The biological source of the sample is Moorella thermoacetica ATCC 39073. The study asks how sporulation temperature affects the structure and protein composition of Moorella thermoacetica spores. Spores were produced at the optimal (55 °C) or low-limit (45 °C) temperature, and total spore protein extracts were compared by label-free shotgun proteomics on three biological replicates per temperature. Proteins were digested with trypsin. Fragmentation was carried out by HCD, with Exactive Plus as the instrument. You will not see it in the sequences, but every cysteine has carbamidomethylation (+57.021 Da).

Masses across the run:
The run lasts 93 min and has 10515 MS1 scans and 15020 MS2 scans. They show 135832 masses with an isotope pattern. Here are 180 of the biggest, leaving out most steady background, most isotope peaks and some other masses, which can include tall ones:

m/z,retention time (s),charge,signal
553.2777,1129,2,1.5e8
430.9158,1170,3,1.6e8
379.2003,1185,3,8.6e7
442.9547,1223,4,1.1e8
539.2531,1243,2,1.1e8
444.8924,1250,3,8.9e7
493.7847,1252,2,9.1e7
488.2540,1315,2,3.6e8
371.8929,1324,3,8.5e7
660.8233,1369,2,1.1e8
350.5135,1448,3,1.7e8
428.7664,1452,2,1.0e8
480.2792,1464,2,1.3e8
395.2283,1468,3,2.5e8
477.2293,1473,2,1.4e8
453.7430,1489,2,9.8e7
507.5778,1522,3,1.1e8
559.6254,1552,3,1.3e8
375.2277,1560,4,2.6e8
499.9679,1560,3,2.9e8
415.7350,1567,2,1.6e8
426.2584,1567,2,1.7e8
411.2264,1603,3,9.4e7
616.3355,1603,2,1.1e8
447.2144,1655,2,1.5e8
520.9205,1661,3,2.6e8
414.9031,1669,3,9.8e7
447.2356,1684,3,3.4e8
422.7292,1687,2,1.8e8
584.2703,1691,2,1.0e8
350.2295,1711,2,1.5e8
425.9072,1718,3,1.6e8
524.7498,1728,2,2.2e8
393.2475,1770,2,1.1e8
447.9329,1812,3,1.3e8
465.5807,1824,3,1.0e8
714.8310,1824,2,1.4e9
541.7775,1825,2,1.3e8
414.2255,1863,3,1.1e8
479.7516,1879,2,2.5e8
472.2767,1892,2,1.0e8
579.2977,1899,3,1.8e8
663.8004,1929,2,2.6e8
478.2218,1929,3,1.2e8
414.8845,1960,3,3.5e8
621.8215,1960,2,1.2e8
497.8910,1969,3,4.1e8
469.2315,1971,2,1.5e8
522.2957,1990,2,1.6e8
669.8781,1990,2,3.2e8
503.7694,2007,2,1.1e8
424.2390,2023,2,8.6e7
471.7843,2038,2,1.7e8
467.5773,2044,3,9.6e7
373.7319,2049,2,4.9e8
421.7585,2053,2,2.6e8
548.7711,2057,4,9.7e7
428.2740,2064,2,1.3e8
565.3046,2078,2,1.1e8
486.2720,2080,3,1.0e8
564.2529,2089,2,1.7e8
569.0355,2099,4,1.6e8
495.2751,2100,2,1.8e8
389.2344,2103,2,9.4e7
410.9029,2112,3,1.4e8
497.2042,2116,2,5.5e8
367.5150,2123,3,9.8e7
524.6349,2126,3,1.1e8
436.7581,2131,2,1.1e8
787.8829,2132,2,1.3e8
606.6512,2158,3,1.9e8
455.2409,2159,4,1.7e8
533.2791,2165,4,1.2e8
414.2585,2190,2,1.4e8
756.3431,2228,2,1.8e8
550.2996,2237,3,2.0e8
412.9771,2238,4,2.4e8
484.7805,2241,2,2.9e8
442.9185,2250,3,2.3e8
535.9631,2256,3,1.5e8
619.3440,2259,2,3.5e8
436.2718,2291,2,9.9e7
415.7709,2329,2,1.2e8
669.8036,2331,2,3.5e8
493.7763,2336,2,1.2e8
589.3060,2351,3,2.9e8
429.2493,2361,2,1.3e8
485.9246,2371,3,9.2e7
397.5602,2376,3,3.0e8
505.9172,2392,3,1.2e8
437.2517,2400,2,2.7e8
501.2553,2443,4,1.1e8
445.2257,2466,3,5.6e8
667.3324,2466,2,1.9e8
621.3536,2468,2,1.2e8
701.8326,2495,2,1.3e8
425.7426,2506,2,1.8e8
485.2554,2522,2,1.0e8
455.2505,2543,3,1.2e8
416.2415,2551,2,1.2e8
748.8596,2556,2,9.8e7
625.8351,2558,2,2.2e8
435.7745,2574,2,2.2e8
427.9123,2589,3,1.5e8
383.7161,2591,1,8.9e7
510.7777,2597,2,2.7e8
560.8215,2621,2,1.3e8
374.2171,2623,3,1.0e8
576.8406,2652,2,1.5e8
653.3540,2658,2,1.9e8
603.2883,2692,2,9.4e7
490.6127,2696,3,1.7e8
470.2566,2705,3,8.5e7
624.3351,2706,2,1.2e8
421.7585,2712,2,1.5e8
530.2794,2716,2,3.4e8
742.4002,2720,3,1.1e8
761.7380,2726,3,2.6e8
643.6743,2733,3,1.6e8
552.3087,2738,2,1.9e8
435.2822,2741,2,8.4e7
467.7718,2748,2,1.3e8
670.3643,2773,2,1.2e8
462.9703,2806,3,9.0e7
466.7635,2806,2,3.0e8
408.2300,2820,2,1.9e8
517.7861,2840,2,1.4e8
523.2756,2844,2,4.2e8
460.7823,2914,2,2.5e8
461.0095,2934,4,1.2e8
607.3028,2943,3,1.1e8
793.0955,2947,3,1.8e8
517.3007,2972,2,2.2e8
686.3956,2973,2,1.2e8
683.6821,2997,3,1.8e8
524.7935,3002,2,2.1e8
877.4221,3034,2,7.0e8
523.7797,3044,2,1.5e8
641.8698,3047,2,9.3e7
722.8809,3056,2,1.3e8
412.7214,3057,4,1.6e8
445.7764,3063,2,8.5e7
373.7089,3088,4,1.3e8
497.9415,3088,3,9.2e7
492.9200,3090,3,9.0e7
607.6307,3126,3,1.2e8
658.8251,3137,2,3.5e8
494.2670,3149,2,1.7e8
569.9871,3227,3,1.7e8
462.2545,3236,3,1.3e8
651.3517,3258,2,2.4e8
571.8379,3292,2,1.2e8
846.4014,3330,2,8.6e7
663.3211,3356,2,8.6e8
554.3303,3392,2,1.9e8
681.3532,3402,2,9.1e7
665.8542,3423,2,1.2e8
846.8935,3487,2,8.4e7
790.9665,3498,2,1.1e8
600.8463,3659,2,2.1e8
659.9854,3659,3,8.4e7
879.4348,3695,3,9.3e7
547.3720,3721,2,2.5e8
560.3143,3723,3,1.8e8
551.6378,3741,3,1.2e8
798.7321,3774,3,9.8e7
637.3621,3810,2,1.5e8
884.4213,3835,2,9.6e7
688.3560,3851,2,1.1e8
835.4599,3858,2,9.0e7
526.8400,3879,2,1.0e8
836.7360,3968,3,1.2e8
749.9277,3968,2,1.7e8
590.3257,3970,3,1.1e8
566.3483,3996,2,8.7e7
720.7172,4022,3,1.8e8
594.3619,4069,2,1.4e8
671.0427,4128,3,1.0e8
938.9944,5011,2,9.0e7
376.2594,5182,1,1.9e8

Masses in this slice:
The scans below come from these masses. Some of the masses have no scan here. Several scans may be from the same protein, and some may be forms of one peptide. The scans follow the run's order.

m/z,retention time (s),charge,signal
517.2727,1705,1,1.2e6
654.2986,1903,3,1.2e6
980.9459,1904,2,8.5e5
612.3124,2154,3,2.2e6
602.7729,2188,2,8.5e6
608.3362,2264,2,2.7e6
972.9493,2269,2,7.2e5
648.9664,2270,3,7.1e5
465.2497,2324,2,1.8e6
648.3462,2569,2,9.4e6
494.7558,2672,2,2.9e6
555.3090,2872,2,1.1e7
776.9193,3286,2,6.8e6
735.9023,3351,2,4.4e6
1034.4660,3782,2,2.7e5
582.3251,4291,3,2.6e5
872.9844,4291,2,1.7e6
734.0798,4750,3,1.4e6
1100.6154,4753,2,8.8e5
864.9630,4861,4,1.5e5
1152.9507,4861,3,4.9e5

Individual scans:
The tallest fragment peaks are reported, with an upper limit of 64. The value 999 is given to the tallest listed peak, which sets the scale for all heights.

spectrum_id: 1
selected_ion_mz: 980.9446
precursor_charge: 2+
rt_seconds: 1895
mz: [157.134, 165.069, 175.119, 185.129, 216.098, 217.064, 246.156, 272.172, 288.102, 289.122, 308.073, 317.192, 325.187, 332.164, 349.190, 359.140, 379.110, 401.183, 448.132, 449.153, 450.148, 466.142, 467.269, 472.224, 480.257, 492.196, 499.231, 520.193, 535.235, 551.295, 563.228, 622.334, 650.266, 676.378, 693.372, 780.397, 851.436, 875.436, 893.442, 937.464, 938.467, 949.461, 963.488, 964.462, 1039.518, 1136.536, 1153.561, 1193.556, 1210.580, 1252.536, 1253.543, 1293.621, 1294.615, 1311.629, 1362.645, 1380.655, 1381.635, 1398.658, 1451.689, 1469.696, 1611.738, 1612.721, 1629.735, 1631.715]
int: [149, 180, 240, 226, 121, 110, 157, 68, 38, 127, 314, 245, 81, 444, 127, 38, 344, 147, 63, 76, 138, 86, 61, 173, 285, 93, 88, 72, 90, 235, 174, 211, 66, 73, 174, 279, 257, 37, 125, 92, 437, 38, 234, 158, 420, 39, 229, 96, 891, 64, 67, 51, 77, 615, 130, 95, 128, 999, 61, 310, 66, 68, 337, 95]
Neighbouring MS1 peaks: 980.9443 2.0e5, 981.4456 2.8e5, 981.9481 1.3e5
Proposed sequence: AIM[Oxidation]CASTGNTSASAAAYAAR (very high, 99%)
Ions assigned: y15 (1398.66); y13 (1210.58); y14 (1311.63); b3 (332.16); y10 (938.47); y11 (1039.52); internal M[Oxidation]CA (379.11); y17 (1629.74); internal M[Oxidation]C (308.07); y16 (1469.70); y4 (480.26); y8 (780.40); y9 (851.44); y3 (317.19); y1 (175.12); y5 (551.30); y12 (1153.56); b2 (185.13); y6 (622.33); b5 (563.23); y7 (693.37); y2 (246.16); a2 (157.13); y15-NH3 (1381.64); internal NT (216.10); y13-NH3 (1193.56); y15-H2O (1380.66); b4 (492.20); a5 (535.24); b5-CH4SO (499.23); internal M[Oxidation]CAS (466.14); y14-NH3 (1294.62); b6 (650.27); y16-H2O (1451.69); y14-H2O (1293.62); y12-NH3 (1136.54)

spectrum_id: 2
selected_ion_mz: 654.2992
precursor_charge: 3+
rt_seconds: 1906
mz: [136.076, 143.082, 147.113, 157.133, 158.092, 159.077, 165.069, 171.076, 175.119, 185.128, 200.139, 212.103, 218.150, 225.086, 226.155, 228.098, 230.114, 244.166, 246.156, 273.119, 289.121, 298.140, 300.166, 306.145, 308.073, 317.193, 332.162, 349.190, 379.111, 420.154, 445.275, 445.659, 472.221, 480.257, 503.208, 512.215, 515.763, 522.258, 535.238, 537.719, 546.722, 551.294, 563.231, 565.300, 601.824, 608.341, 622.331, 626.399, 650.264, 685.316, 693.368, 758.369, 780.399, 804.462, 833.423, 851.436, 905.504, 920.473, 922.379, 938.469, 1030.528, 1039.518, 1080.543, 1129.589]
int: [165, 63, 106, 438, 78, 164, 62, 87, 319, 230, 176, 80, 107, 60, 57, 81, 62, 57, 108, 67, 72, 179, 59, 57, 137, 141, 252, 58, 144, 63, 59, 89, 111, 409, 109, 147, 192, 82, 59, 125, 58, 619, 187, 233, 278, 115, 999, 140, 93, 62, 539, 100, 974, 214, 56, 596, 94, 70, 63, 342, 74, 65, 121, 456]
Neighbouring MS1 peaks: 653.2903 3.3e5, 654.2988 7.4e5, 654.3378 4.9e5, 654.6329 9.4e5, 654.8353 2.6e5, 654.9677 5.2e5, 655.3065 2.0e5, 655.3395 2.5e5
Same neutral mass as scan 1, in a different charge state and at about the same time. Recurring here: that scan's y4, y5, y6, y7, y8, y9, y10 and y11.
Proposed sequence: AIM[Oxidation]CASTGNTSASAAAYAAR (very high, 99%)
Ions assigned: y6 (622.33); y8 (780.40); y5 (551.29); y9 (851.44); y7 (693.37); a2 (157.13); y4 (480.26); y10 (938.47); y1 (175.12); b3 (332.16); b2 (185.13); b5 (563.23); imm(Y) (136.08); internal AS (159.08); internal M[Oxidation]CA (379.11); y3 (317.19); internal M[Oxidation]C (308.07); y2 (246.16); b6 (650.26); internal ASA-H2O (212.10); y1-NH3 (158.09); internal TGN (273.12); y11 (1039.52); internal CAST (420.15); internal AA (143.08); b9 (922.38); internal ASA (230.11); y3-NH3 (300.17); a5 (535.24); internal AAY (306.15); y9-H2O (833.42)

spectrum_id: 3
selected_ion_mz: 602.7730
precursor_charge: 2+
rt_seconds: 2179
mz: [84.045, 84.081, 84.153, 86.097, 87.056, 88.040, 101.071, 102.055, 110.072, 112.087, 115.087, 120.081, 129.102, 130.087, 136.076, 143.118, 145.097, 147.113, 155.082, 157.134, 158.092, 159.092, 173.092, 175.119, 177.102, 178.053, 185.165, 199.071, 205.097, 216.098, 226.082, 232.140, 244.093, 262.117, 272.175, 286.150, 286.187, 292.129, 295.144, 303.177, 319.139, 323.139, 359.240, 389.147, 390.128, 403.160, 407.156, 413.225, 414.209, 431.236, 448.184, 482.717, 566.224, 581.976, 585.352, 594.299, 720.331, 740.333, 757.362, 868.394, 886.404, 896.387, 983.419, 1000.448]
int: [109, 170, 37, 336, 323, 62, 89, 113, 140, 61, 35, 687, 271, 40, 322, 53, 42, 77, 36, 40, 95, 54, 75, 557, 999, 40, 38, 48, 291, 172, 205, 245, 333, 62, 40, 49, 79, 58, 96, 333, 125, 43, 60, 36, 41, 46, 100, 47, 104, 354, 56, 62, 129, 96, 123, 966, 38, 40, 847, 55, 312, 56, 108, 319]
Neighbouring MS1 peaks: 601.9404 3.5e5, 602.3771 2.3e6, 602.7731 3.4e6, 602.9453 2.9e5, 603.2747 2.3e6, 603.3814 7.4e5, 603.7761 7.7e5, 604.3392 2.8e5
Proposed sequence: GFNEYYQAGR (very high, 99%)
Ions assigned: a2 (177.10); y5 (594.30); y6 (757.36); imm(F) (120.08); y1 (175.12); y4 (431.24); internal NE (244.09); y3 (303.18); imm(N) (87.06); imm(Y) (136.08); y8 (1000.45); y7 (886.40); b2 (205.10); y2 (232.14); internal NE-H2O (226.08); internal NE-CO (216.10); b3 (319.14); imm(E) (102.06); imm(E-H2O) (84.05); y8-NH3 (983.42); y4-NH3 (414.21); internal NEY (407.16); y1-NH3 (158.09); imm(Q) (101.07); internal FN (262.12); imm(R-NH3) (112.09); internal YQ (292.13); b4 (448.18); y7-H2O (868.39); y3-NH3 (286.15); y4-H2O (413.23); y6-NH3 (740.33); internal NEY-H2O (389.15)

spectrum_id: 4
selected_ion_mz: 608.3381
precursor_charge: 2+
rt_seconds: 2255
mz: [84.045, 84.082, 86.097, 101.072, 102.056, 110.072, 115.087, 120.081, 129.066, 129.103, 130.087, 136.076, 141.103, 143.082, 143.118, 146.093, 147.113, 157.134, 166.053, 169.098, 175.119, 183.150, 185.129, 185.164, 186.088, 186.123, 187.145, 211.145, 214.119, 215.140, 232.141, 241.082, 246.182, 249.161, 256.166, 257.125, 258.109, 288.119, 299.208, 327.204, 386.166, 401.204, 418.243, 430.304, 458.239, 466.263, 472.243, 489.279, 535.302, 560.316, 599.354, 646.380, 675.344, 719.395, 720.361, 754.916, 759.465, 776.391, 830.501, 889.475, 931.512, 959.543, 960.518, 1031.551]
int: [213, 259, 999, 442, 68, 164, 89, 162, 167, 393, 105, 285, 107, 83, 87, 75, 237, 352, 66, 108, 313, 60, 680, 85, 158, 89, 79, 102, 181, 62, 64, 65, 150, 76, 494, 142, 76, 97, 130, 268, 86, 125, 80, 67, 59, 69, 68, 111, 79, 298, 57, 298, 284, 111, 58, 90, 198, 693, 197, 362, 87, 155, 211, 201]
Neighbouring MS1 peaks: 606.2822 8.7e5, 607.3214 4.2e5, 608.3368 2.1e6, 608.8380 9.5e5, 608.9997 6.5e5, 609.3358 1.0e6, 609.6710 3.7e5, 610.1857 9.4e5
Proposed sequence: LAAALTDAAATAR (very high, 99%)
Ions assigned: imm(L/I) (86.10); y8 (776.39); b2 (185.13); b3 (256.17); y9 (889.48); a2 (157.13); y1 (175.12); y6 (560.32); y7 (675.34); b4 (327.20); y10 (960.52); y11 (1031.55); internal AAA (214.12); a4 (299.21); internal ALTD (401.20); y5 (489.28); internal TDA (288.12); internal AA-CO (115.09); internal AA (143.08); y4 (418.24); internal LT-CO (187.15); internal DAA (258.11); internal LT (215.14)

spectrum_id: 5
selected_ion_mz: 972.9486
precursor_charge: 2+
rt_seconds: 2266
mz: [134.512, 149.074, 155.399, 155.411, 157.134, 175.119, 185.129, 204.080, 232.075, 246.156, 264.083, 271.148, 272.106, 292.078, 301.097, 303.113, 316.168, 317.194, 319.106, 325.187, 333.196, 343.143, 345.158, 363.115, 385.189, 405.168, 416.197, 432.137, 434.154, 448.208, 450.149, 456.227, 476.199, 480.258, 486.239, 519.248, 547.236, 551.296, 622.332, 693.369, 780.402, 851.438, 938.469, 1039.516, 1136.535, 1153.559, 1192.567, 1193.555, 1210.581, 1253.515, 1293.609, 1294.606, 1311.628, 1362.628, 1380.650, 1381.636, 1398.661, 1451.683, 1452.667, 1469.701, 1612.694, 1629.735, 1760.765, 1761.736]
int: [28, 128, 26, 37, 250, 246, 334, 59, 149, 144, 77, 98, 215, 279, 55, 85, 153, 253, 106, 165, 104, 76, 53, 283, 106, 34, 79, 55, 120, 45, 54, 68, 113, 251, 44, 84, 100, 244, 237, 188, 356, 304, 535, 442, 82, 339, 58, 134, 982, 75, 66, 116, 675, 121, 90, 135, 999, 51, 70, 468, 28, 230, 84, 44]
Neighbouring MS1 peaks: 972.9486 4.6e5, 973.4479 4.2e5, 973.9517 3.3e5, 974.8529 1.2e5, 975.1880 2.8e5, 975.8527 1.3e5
Against scan 1, this peptide measures about 15.99 Da lighter. Recurring here: that scan's y10, y11, y12, y13, y14, y15, y16 and y17. Moved by the same mass: that scan's b3 to 316.17, b4 to 476.20, b5 to 547.24.
Proposed sequence: AIMCASTGNTSASAAAYAAR (very high, 99%)
Ions assigned: y15 (1398.66); y13 (1210.58); y14 (1311.63); y10 (938.47); y16 (1469.70); y11 (1039.52); y8 (780.40); y12 (1153.56); b2 (185.13); y9 (851.44); internal MCA (363.12); internal MC (292.08); y3 (317.19); y4 (480.26); a2 (157.13); y1 (175.12); y5 (551.30); y6 (622.33); y17 (1629.74); y7 (693.37); b3 (316.17); internal CA (232.08); y2 (246.16); y15-NH3 (1381.64); y13-NH3 (1193.56); y14-NH3 (1294.61); b4 (476.20); internal CAS (319.11); b5 (547.24); y15-H2O (1380.65); y18 (1760.77); y12-NH3 (1136.54); internal MC-CO (264.08); y16-NH3 (1452.67); y14-H2O (1293.61); internal CA-CO (204.08); y13-H2O (1192.57); internal CAS-H2O (301.10); internal MCAS (450.15); y16-H2O (1451.68); a4 (448.21); y17-NH3 (1612.69)

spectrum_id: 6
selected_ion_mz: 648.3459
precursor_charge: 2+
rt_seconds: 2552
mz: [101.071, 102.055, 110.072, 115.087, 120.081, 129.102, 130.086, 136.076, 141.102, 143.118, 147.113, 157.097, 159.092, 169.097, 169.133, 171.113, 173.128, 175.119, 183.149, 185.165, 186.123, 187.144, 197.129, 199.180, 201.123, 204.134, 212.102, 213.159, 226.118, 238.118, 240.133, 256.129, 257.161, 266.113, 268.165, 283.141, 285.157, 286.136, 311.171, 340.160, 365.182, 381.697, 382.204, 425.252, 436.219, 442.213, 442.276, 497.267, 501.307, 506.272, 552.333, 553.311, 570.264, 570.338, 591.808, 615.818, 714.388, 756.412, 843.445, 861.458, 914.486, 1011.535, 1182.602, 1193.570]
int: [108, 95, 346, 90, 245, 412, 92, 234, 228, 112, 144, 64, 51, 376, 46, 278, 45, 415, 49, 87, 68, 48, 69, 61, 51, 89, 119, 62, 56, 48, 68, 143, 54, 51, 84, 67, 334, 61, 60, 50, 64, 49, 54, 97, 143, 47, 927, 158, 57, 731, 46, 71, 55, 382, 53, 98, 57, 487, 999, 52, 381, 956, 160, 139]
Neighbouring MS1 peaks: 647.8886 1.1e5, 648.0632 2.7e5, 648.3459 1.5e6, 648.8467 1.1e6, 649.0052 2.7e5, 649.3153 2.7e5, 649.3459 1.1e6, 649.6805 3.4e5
Proposed sequence: IGNPASWQPAVR (very high, 99%)
Ions assigned: y7 (843.45); y9 (1011.54); y4 (442.28); y9²⁺ (506.27); y6 (756.41); y1 (175.12); y5 (570.34); y8 (914.49); internal PA (169.10); b3 (285.16); b2 (171.11); internal PA-CO (141.10); y11 (1182.60); y9-H2O²⁺ (497.27); b5-NH3 (436.22); internal PAS (256.13); internal NP (212.10); a2 (143.12); imm(Q) (101.07); y4-NH3 (425.25); internal PAV (268.17); y5-NH3 (553.31); internal NPA (283.14); b4-NH3 (365.18); internal QP (226.12); internal PASWQ (570.26); a3 (257.16); b4 (382.20); y11²⁺ (591.81); imm(W) (159.09); internal GNPA (340.16); internal PAS-H2O (238.12)

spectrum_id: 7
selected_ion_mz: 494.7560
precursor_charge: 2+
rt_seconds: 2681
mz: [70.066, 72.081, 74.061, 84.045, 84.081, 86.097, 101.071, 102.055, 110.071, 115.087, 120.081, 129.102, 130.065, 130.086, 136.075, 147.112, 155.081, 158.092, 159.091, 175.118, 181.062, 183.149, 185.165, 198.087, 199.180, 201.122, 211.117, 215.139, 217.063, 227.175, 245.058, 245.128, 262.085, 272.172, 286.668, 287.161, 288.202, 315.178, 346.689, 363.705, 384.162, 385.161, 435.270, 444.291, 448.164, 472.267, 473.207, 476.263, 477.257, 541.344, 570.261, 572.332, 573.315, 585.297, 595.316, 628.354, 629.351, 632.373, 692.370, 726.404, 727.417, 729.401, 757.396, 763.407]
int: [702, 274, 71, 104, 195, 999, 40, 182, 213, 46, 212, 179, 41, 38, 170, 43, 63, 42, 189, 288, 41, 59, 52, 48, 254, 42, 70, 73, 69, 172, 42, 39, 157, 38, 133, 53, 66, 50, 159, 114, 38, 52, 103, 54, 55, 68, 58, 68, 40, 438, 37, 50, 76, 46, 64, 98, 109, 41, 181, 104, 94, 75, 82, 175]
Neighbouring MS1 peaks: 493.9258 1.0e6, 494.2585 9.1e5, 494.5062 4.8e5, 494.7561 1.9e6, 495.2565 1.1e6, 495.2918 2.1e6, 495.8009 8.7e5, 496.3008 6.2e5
Proposed sequence: M[Oxidation]NWPGVIR (very high, 99%)
Ions assigned: imm(L/I) (86.10); imm(P) (70.07); y5 (541.34); y1 (175.12); imm(V) (72.08); imm(W) (159.09); b2 (262.09); y6 (727.42); y2 (288.20); internal PG (155.08); b3 (448.16); y4 (444.29); b2-CH4SO (198.09); y1-NH3 (158.09); b2-NH3 (245.06); b3-CH4SO (384.16)

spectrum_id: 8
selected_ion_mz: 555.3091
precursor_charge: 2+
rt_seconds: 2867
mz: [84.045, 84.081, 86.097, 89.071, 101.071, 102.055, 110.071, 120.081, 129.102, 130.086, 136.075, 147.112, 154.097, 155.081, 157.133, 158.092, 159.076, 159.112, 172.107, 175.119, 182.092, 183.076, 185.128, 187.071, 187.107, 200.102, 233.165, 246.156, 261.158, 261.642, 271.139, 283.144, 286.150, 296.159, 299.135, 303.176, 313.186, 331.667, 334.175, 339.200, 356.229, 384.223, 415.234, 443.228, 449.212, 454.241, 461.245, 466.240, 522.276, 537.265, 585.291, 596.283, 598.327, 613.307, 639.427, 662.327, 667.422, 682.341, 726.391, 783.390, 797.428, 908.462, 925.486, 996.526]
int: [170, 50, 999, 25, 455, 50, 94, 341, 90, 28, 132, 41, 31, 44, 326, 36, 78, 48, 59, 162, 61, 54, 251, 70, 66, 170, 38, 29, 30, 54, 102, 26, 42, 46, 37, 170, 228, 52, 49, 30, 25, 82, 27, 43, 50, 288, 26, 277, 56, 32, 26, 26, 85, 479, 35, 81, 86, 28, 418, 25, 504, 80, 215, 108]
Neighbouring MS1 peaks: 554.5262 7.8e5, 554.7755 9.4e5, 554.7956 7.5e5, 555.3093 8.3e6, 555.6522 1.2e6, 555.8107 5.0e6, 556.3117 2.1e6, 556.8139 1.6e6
Proposed sequence: LAQALFYGAR (very high, 99%)
Ions assigned: imm(L/I) (86.10); y7 (797.43); y5 (613.31); imm(Q) (101.07); y6 (726.39); imm(F) (120.08); a2 (157.13); y4 (466.24); b2 (185.13); b3 (313.19); y8 (925.49); internal AQ (200.10); y3 (303.18); imm(Q-NH3) (84.05); y1 (175.12); imm(Y) (136.08); y9 (996.53); internal AQA (271.14); b4 (384.22); y8-NH3 (908.46); internal AQ-CO (172.11); y4-NH3 (449.21); b3-NH3 (296.16); y3-NH3 (286.15); internal LF-CO (233.17); y1-NH3 (158.09); internal LF (261.16); y2 (246.16); y5-NH3 (596.28); a4 (356.23)

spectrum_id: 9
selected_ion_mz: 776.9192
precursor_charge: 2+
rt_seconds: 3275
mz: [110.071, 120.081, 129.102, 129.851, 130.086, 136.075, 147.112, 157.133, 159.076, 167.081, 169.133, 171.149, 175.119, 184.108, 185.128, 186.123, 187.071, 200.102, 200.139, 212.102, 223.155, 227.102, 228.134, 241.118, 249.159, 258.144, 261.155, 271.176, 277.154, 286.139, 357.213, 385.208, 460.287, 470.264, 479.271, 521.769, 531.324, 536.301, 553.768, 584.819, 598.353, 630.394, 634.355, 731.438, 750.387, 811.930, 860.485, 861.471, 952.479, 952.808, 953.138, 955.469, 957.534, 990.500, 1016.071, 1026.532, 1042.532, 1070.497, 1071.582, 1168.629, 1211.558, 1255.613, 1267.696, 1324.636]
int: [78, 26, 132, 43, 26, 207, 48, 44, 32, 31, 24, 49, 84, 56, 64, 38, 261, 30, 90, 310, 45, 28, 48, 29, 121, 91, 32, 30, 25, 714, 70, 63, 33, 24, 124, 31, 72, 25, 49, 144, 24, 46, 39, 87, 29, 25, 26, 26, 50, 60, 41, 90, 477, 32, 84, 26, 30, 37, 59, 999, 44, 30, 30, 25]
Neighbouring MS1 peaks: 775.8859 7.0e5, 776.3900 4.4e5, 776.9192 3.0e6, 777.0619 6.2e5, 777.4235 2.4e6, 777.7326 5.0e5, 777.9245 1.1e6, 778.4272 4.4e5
Proposed sequence: GEVVPNPETVATAIR (very high, 99%)
Ions assigned: y11 (1168.63); b3 (286.14); y9 (957.53); internal PN (212.10); b2 (187.07); y11²⁺ (584.82); y9²⁺ (479.27); a3 (258.14); y7 (731.44); y1 (175.12); y5 (531.32); a4 (357.21); internal AI (185.13); b4 (385.21); y10 (1071.58); internal PN-CO (184.11); y6 (630.39); internal AI-CO (157.13); y12²⁺ (634.36); y4 (460.29); a2 (159.08); y2-NH3 (271.18); y12 (1267.70); internal PE (227.10); y8 (860.49); y9-H2O²⁺ (470.26)

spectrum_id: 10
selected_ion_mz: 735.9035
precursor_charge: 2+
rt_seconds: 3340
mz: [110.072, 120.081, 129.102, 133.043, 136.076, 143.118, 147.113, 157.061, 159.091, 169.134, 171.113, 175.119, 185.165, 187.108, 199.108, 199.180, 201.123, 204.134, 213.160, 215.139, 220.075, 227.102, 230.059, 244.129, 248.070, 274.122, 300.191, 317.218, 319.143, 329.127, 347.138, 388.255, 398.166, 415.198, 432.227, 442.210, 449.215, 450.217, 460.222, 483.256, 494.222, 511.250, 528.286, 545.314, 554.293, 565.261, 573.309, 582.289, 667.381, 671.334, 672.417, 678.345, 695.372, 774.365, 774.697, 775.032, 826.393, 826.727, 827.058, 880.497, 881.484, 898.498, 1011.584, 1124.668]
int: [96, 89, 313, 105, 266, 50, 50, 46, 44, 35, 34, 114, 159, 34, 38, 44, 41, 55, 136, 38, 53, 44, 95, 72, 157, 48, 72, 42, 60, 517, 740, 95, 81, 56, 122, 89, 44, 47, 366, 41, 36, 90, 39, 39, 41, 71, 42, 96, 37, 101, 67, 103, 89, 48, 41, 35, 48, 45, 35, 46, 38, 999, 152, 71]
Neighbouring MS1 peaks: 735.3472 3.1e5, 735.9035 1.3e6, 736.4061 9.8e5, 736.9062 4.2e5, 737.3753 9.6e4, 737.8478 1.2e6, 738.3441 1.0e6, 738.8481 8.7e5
Proposed sequence: CSVLIPEGNIALGK (very high, 99%)
Ions assigned: y9 (898.50); b3 (347.14); b3-H2O (329.13); b4 (460.22); y1-H2O (129.10); internal VL-CO (185.17); b2 (248.07); y10 (1011.58); internal VL (213.16); a4 (432.23); a1 (133.04); internal PEGNIA (582.29); b2-H2O (230.06); y4 (388.26); internal PEGNI (511.25); b4-H2O (442.21); internal PEGN (398.17); y3-NH3 (300.19); y11 (1124.67); a3 (319.14); y2 (204.13); a2 (220.08); y1 (147.11); internal LG-CO (143.12); internal PE (227.10); y3 (317.22); b5 (573.31); a5 (545.31); internal PE-CO (199.11); internal LG (171.11); y2-NH3 (187.11)

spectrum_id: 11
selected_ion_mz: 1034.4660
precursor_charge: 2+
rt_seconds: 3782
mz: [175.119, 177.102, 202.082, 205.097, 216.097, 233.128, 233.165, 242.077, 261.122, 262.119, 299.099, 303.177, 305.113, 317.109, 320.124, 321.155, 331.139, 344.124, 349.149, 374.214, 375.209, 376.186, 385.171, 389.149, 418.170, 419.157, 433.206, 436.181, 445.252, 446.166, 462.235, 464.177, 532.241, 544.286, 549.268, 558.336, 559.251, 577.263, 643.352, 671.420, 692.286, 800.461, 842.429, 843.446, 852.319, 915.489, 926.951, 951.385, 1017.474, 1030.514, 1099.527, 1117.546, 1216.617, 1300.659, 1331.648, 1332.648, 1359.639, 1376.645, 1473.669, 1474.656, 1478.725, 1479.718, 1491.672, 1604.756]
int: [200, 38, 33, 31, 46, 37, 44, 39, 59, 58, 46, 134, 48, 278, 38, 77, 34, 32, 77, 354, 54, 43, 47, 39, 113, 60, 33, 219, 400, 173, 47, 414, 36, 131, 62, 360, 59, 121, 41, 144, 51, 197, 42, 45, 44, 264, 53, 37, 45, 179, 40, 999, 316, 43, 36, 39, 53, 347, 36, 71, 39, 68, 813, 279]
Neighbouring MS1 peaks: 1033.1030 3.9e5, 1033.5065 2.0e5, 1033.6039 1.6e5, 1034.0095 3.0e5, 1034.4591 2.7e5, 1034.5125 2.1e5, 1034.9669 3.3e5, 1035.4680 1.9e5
Proposed sequence: DSGGFIDCVSDDEILAAQR (very high, 99%)
Ions assigned: y10 (1117.55); y13 (1491.67); b5 (464.18); y4 (445.25); y5 (558.34); y3 (374.21); y12 (1376.65); y11 (1216.62); y14 (1604.76); b4 (317.11); y8 (915.49); a5 (436.18); y1 (175.12); y7 (800.46); y9 (1030.51); b5-H2O (446.17); y6 (671.42); y2 (303.18); b6 (577.26); internal SGGF (349.15); y13-NH3 (1474.66); a6 (549.27); b6-H2O (559.25); internal GGF (262.12); b7 (692.29); b4-H2O (299.10); b8 (852.32); internal FID (376.19); y10-H2O (1099.53); b3-H2O (242.08); internal IDC (389.15); internal GF-CO (177.10); b9 (951.39); y13-H2O (1473.67); internal SGG (202.08); internal GFID (433.21); internal GF (205.10)

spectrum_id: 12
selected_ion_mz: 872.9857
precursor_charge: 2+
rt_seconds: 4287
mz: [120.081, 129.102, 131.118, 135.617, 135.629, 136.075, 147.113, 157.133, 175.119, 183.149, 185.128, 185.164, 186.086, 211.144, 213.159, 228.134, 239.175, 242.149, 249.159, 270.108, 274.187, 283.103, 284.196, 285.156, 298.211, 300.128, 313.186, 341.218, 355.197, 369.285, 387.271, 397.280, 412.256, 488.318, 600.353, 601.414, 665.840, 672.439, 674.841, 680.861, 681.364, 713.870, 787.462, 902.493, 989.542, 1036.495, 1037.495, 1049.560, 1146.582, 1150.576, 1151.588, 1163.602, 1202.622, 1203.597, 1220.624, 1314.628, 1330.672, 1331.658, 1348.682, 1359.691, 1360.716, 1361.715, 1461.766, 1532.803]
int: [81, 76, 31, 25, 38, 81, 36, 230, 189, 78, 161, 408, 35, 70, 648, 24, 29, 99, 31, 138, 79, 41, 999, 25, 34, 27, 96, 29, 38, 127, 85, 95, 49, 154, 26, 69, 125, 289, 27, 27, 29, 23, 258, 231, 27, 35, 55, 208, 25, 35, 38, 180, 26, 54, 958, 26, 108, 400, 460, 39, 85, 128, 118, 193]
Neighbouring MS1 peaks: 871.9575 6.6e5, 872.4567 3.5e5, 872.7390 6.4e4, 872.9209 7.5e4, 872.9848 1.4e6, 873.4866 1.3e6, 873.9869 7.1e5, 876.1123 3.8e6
Proposed sequence: VIAIQGNFDDALTLVR (very high, 99%)
Ions assigned: b3 (284.20); y11 (1220.62); b2 (213.16); y12 (1348.68); a2 (185.16); y12-NH3 (1331.66); y6 (672.44); y7 (787.46); y8 (902.49); internal IA-CO (157.13); y9 (1049.56); y14 (1532.80); y1 (175.12); y10 (1163.60); internal IA (185.13); y4 (488.32); a4 (369.29); y12-H2O²⁺ (665.84); y13 (1461.77); y12-H2O (1330.67); internal IQ (242.15); internal AIQ (313.19); b4 (397.28); y3 (387.27); imm(F) (120.08); y2 (274.19); y11-NH3 (1203.60); internal QG (186.09); internal IAI (298.21); y12²⁺ (674.84); internal QGN (300.13); y11-H2O (1202.62); y10-NH3 (1146.58)

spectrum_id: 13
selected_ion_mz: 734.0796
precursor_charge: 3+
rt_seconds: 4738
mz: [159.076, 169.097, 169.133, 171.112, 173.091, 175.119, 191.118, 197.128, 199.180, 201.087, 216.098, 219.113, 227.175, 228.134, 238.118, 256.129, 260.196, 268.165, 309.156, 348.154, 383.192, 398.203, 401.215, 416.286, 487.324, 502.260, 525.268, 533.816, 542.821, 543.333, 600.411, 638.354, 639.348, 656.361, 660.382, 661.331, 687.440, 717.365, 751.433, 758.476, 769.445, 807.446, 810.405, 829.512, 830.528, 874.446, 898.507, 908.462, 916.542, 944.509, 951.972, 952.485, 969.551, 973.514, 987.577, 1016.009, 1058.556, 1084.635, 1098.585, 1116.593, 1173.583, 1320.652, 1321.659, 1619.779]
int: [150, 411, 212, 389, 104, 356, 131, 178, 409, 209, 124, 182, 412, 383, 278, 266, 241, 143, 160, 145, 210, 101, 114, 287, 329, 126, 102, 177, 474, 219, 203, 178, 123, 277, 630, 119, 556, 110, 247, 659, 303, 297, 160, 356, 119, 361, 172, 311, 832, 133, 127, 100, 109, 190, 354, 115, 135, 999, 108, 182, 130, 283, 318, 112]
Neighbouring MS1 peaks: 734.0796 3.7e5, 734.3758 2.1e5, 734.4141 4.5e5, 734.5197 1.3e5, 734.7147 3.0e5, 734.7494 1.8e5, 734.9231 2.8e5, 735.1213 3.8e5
Proposed sequence: LLATAEGIFAEPASAASLAGVLK (low, 50%) / LLATAEGIFAEPASAASLAGVIK (low, 50%)
The sequence fits with Ile and with Leu.
Ions assigned for the leading candidate: y12 (1084.64); y10 (916.54); y8 (758.48); y7 (687.44); y12²⁺ (542.82); b2 (227.18); internal PA (169.10); a2 (199.18); internal GI (171.11); internal AGV (228.13); y9 (829.51); y11 (987.58); y5 (487.32); b8 (769.45); y4 (416.29); internal PAS-H2O (238.12); b7 (656.36); internal PAS (256.13); b8-H2O (751.43); y2 (260.20); internal AE (201.09); y6 (600.41); b11 (1116.59); internal FA (219.11); b7-H2O (638.35); y12-H2O²⁺ (533.82); b9-H2O (898.51); internal AS (159.08); internal FAE (348.15); internal FA-CO (191.12); b11-H2O (1098.59); internal AT (173.09); internal PASAA (398.20)

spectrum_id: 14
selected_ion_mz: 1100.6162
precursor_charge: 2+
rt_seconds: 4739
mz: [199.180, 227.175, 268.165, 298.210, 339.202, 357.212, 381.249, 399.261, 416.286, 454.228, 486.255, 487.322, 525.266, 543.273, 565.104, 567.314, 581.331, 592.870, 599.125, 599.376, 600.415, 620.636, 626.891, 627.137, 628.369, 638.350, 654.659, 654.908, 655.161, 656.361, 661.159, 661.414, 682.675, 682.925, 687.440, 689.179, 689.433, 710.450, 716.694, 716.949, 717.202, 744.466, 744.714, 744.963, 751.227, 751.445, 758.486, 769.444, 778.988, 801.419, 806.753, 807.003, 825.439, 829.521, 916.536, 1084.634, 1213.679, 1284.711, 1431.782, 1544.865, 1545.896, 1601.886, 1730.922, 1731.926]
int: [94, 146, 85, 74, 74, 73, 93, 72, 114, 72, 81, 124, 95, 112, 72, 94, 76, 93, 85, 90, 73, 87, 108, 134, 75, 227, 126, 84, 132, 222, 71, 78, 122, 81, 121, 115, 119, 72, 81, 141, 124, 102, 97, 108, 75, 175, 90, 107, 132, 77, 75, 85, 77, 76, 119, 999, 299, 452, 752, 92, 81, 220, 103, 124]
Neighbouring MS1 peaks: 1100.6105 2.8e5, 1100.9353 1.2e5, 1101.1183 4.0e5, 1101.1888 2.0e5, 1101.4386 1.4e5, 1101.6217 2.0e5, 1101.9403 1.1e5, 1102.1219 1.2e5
Proposed sequence: LLATAEGIFAEPASAASLAGVLK (low, 50%) / LLATAEGIFAEPASAASLAGVIK (low, 50%)
The sequence fits with Ile and with Leu.
Ions assigned for the leading candidate: y12 (1084.63); y15 (1431.78); y14 (1284.71); y13 (1213.68); b7-H2O (638.35); b7 (656.36); y17 (1601.89); b2 (227.18); y5 (487.32); y18+i (1731.93); y7 (687.44); y10 (916.54); y4 (416.29); b8 (769.44); y18 (1730.92); a2 (199.18); b4-H2O (381.25); y16 (1544.87); b6-H2O (581.33); y9 (829.52); a7 (628.37); b3 (298.21); internal LATA (357.21); b4 (399.26)

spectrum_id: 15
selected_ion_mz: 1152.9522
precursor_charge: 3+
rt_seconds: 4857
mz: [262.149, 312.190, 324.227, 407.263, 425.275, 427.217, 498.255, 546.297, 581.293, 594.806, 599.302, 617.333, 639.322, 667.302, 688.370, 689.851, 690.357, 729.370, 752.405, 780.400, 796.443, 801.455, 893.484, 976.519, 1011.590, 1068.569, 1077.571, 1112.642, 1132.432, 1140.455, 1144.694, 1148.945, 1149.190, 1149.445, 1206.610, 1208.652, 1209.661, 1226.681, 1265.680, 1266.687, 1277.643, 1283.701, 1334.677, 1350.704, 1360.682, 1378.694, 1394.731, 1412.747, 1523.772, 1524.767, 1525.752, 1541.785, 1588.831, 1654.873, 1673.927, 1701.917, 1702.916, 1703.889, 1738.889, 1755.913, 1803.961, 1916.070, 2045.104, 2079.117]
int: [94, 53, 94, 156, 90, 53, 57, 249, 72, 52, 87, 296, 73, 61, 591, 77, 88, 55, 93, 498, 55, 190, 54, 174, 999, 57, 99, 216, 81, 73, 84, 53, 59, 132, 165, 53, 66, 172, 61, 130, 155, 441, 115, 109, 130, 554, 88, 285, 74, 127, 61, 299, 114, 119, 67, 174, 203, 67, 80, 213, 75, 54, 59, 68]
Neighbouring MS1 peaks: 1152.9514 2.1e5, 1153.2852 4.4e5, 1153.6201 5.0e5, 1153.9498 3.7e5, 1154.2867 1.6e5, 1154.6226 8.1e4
Proposed sequence: AYREFLPVTEATPLITLEEGNTPLIAAGNLSR (very high, 99%)
Ions assigned: y10 (1011.59); y7 (688.37); b12 (1378.69); b6 (780.40); y13 (1283.70); y15 (1541.79); y6 (617.33); y14 (1412.75); y5 (546.30); y11 (1112.64); y17 (1755.91); b15+i (1702.92); y8 (801.46); b8 (976.52); b15 (1701.92); y12 (1226.68); b10 (1206.61); b11 (1277.64); y13-NH3 (1266.69); b12-H2O (1360.68); y15-NH3 (1524.77); y16 (1654.87); b14 (1588.83); a12 (1350.70); b9 (1077.57); internal PLI (324.23); y2 (262.15); a6 (752.41); internal TPLI (425.28); b12²⁺+i (690.36); y14-H2O (1394.73); internal PVTEAT (599.30); y17-NH3 (1738.89); b12²⁺ (689.85); y15-H2O (1523.77); b11²⁺ (639.32); y20 (2079.12); a15 (1673.93); y12-NH3 (1209.66); y13-H2O (1265.68); b18 (2045.10); internal PVTEA (498.26); b13-H2O²⁺ (729.37); internal PVTE (427.22); internal TPL (312.19); b10-H2O²⁺ (594.81)

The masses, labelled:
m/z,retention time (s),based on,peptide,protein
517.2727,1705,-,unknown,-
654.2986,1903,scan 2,AIM[Oxidation]CASTGNTSASAAAYAAR,Threonine synthase (Q2RIX0)
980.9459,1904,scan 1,AIM[Oxidation]CASTGNTSASAAAYAAR,Threonine synthase (Q2RIX0)
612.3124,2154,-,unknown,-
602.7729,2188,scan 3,GFNEYYQAGR,Threonine synthase (Q2RIX0)
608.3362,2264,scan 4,LAAALTDAAATAR,argS
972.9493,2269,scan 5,AIMCASTGNTSASAAAYAAR,Threonine synthase (Q2RIX0)
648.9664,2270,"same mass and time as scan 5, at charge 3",AIMCASTGNTSASAAAYAAR,Threonine synthase (Q2RIX0)
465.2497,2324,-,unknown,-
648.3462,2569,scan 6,IGNPASWQPAVR,Threonine synthase (Q2RIX0)
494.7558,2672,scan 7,M[Oxidation]NWPGVIR,Threonine synthase (Q2RIX0)
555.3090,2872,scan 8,LAQALFYGAR,Threonine synthase (Q2RIX0)
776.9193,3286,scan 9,GEVVPNPETVATAIR,Threonine synthase (Q2RIX0)
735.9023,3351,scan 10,CSVLIPEGNIALGK,Threonine synthase (Q2RIX0)
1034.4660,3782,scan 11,DSGGFIDCVSDDEILAAQR,Threonine synthase (Q2RIX0)
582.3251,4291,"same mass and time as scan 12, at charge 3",VIAIQGNFDDALTLVR,Threonine synthase (Q2RIX0)
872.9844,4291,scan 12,VIAIQGNFDDALTLVR,Threonine synthase (Q2RIX0)
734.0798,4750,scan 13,LLATAEGIFAEPASAASLAGVLK (I or L uncertain),Threonine synthase (Q2RIX0)
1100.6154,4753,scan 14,LLATAEGIFAEPASAASLAGVLK (I or L uncertain),Threonine synthase (Q2RIX0)
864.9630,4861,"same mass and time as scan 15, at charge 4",AYREFLPVTEATPLITLEEGNTPLIAAGNLSR,Threonine synthase (Q2RIX0)
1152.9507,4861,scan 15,AYREFLPVTEATPLITLEEGNTPLIAAGNLSR,Threonine synthase (Q2RIX0)

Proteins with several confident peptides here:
- Scans 1, 2, 3, 5, 6, 7, 8, 9, 10, 11, 12, 13, 14 and 15: 11 peptides of Threonine synthase (Moth_1306, Q2RIX0). These scans cover residues 1-40, 78-97, 102-141, 197-206, 227-253 and 257-298 of its 348 residues.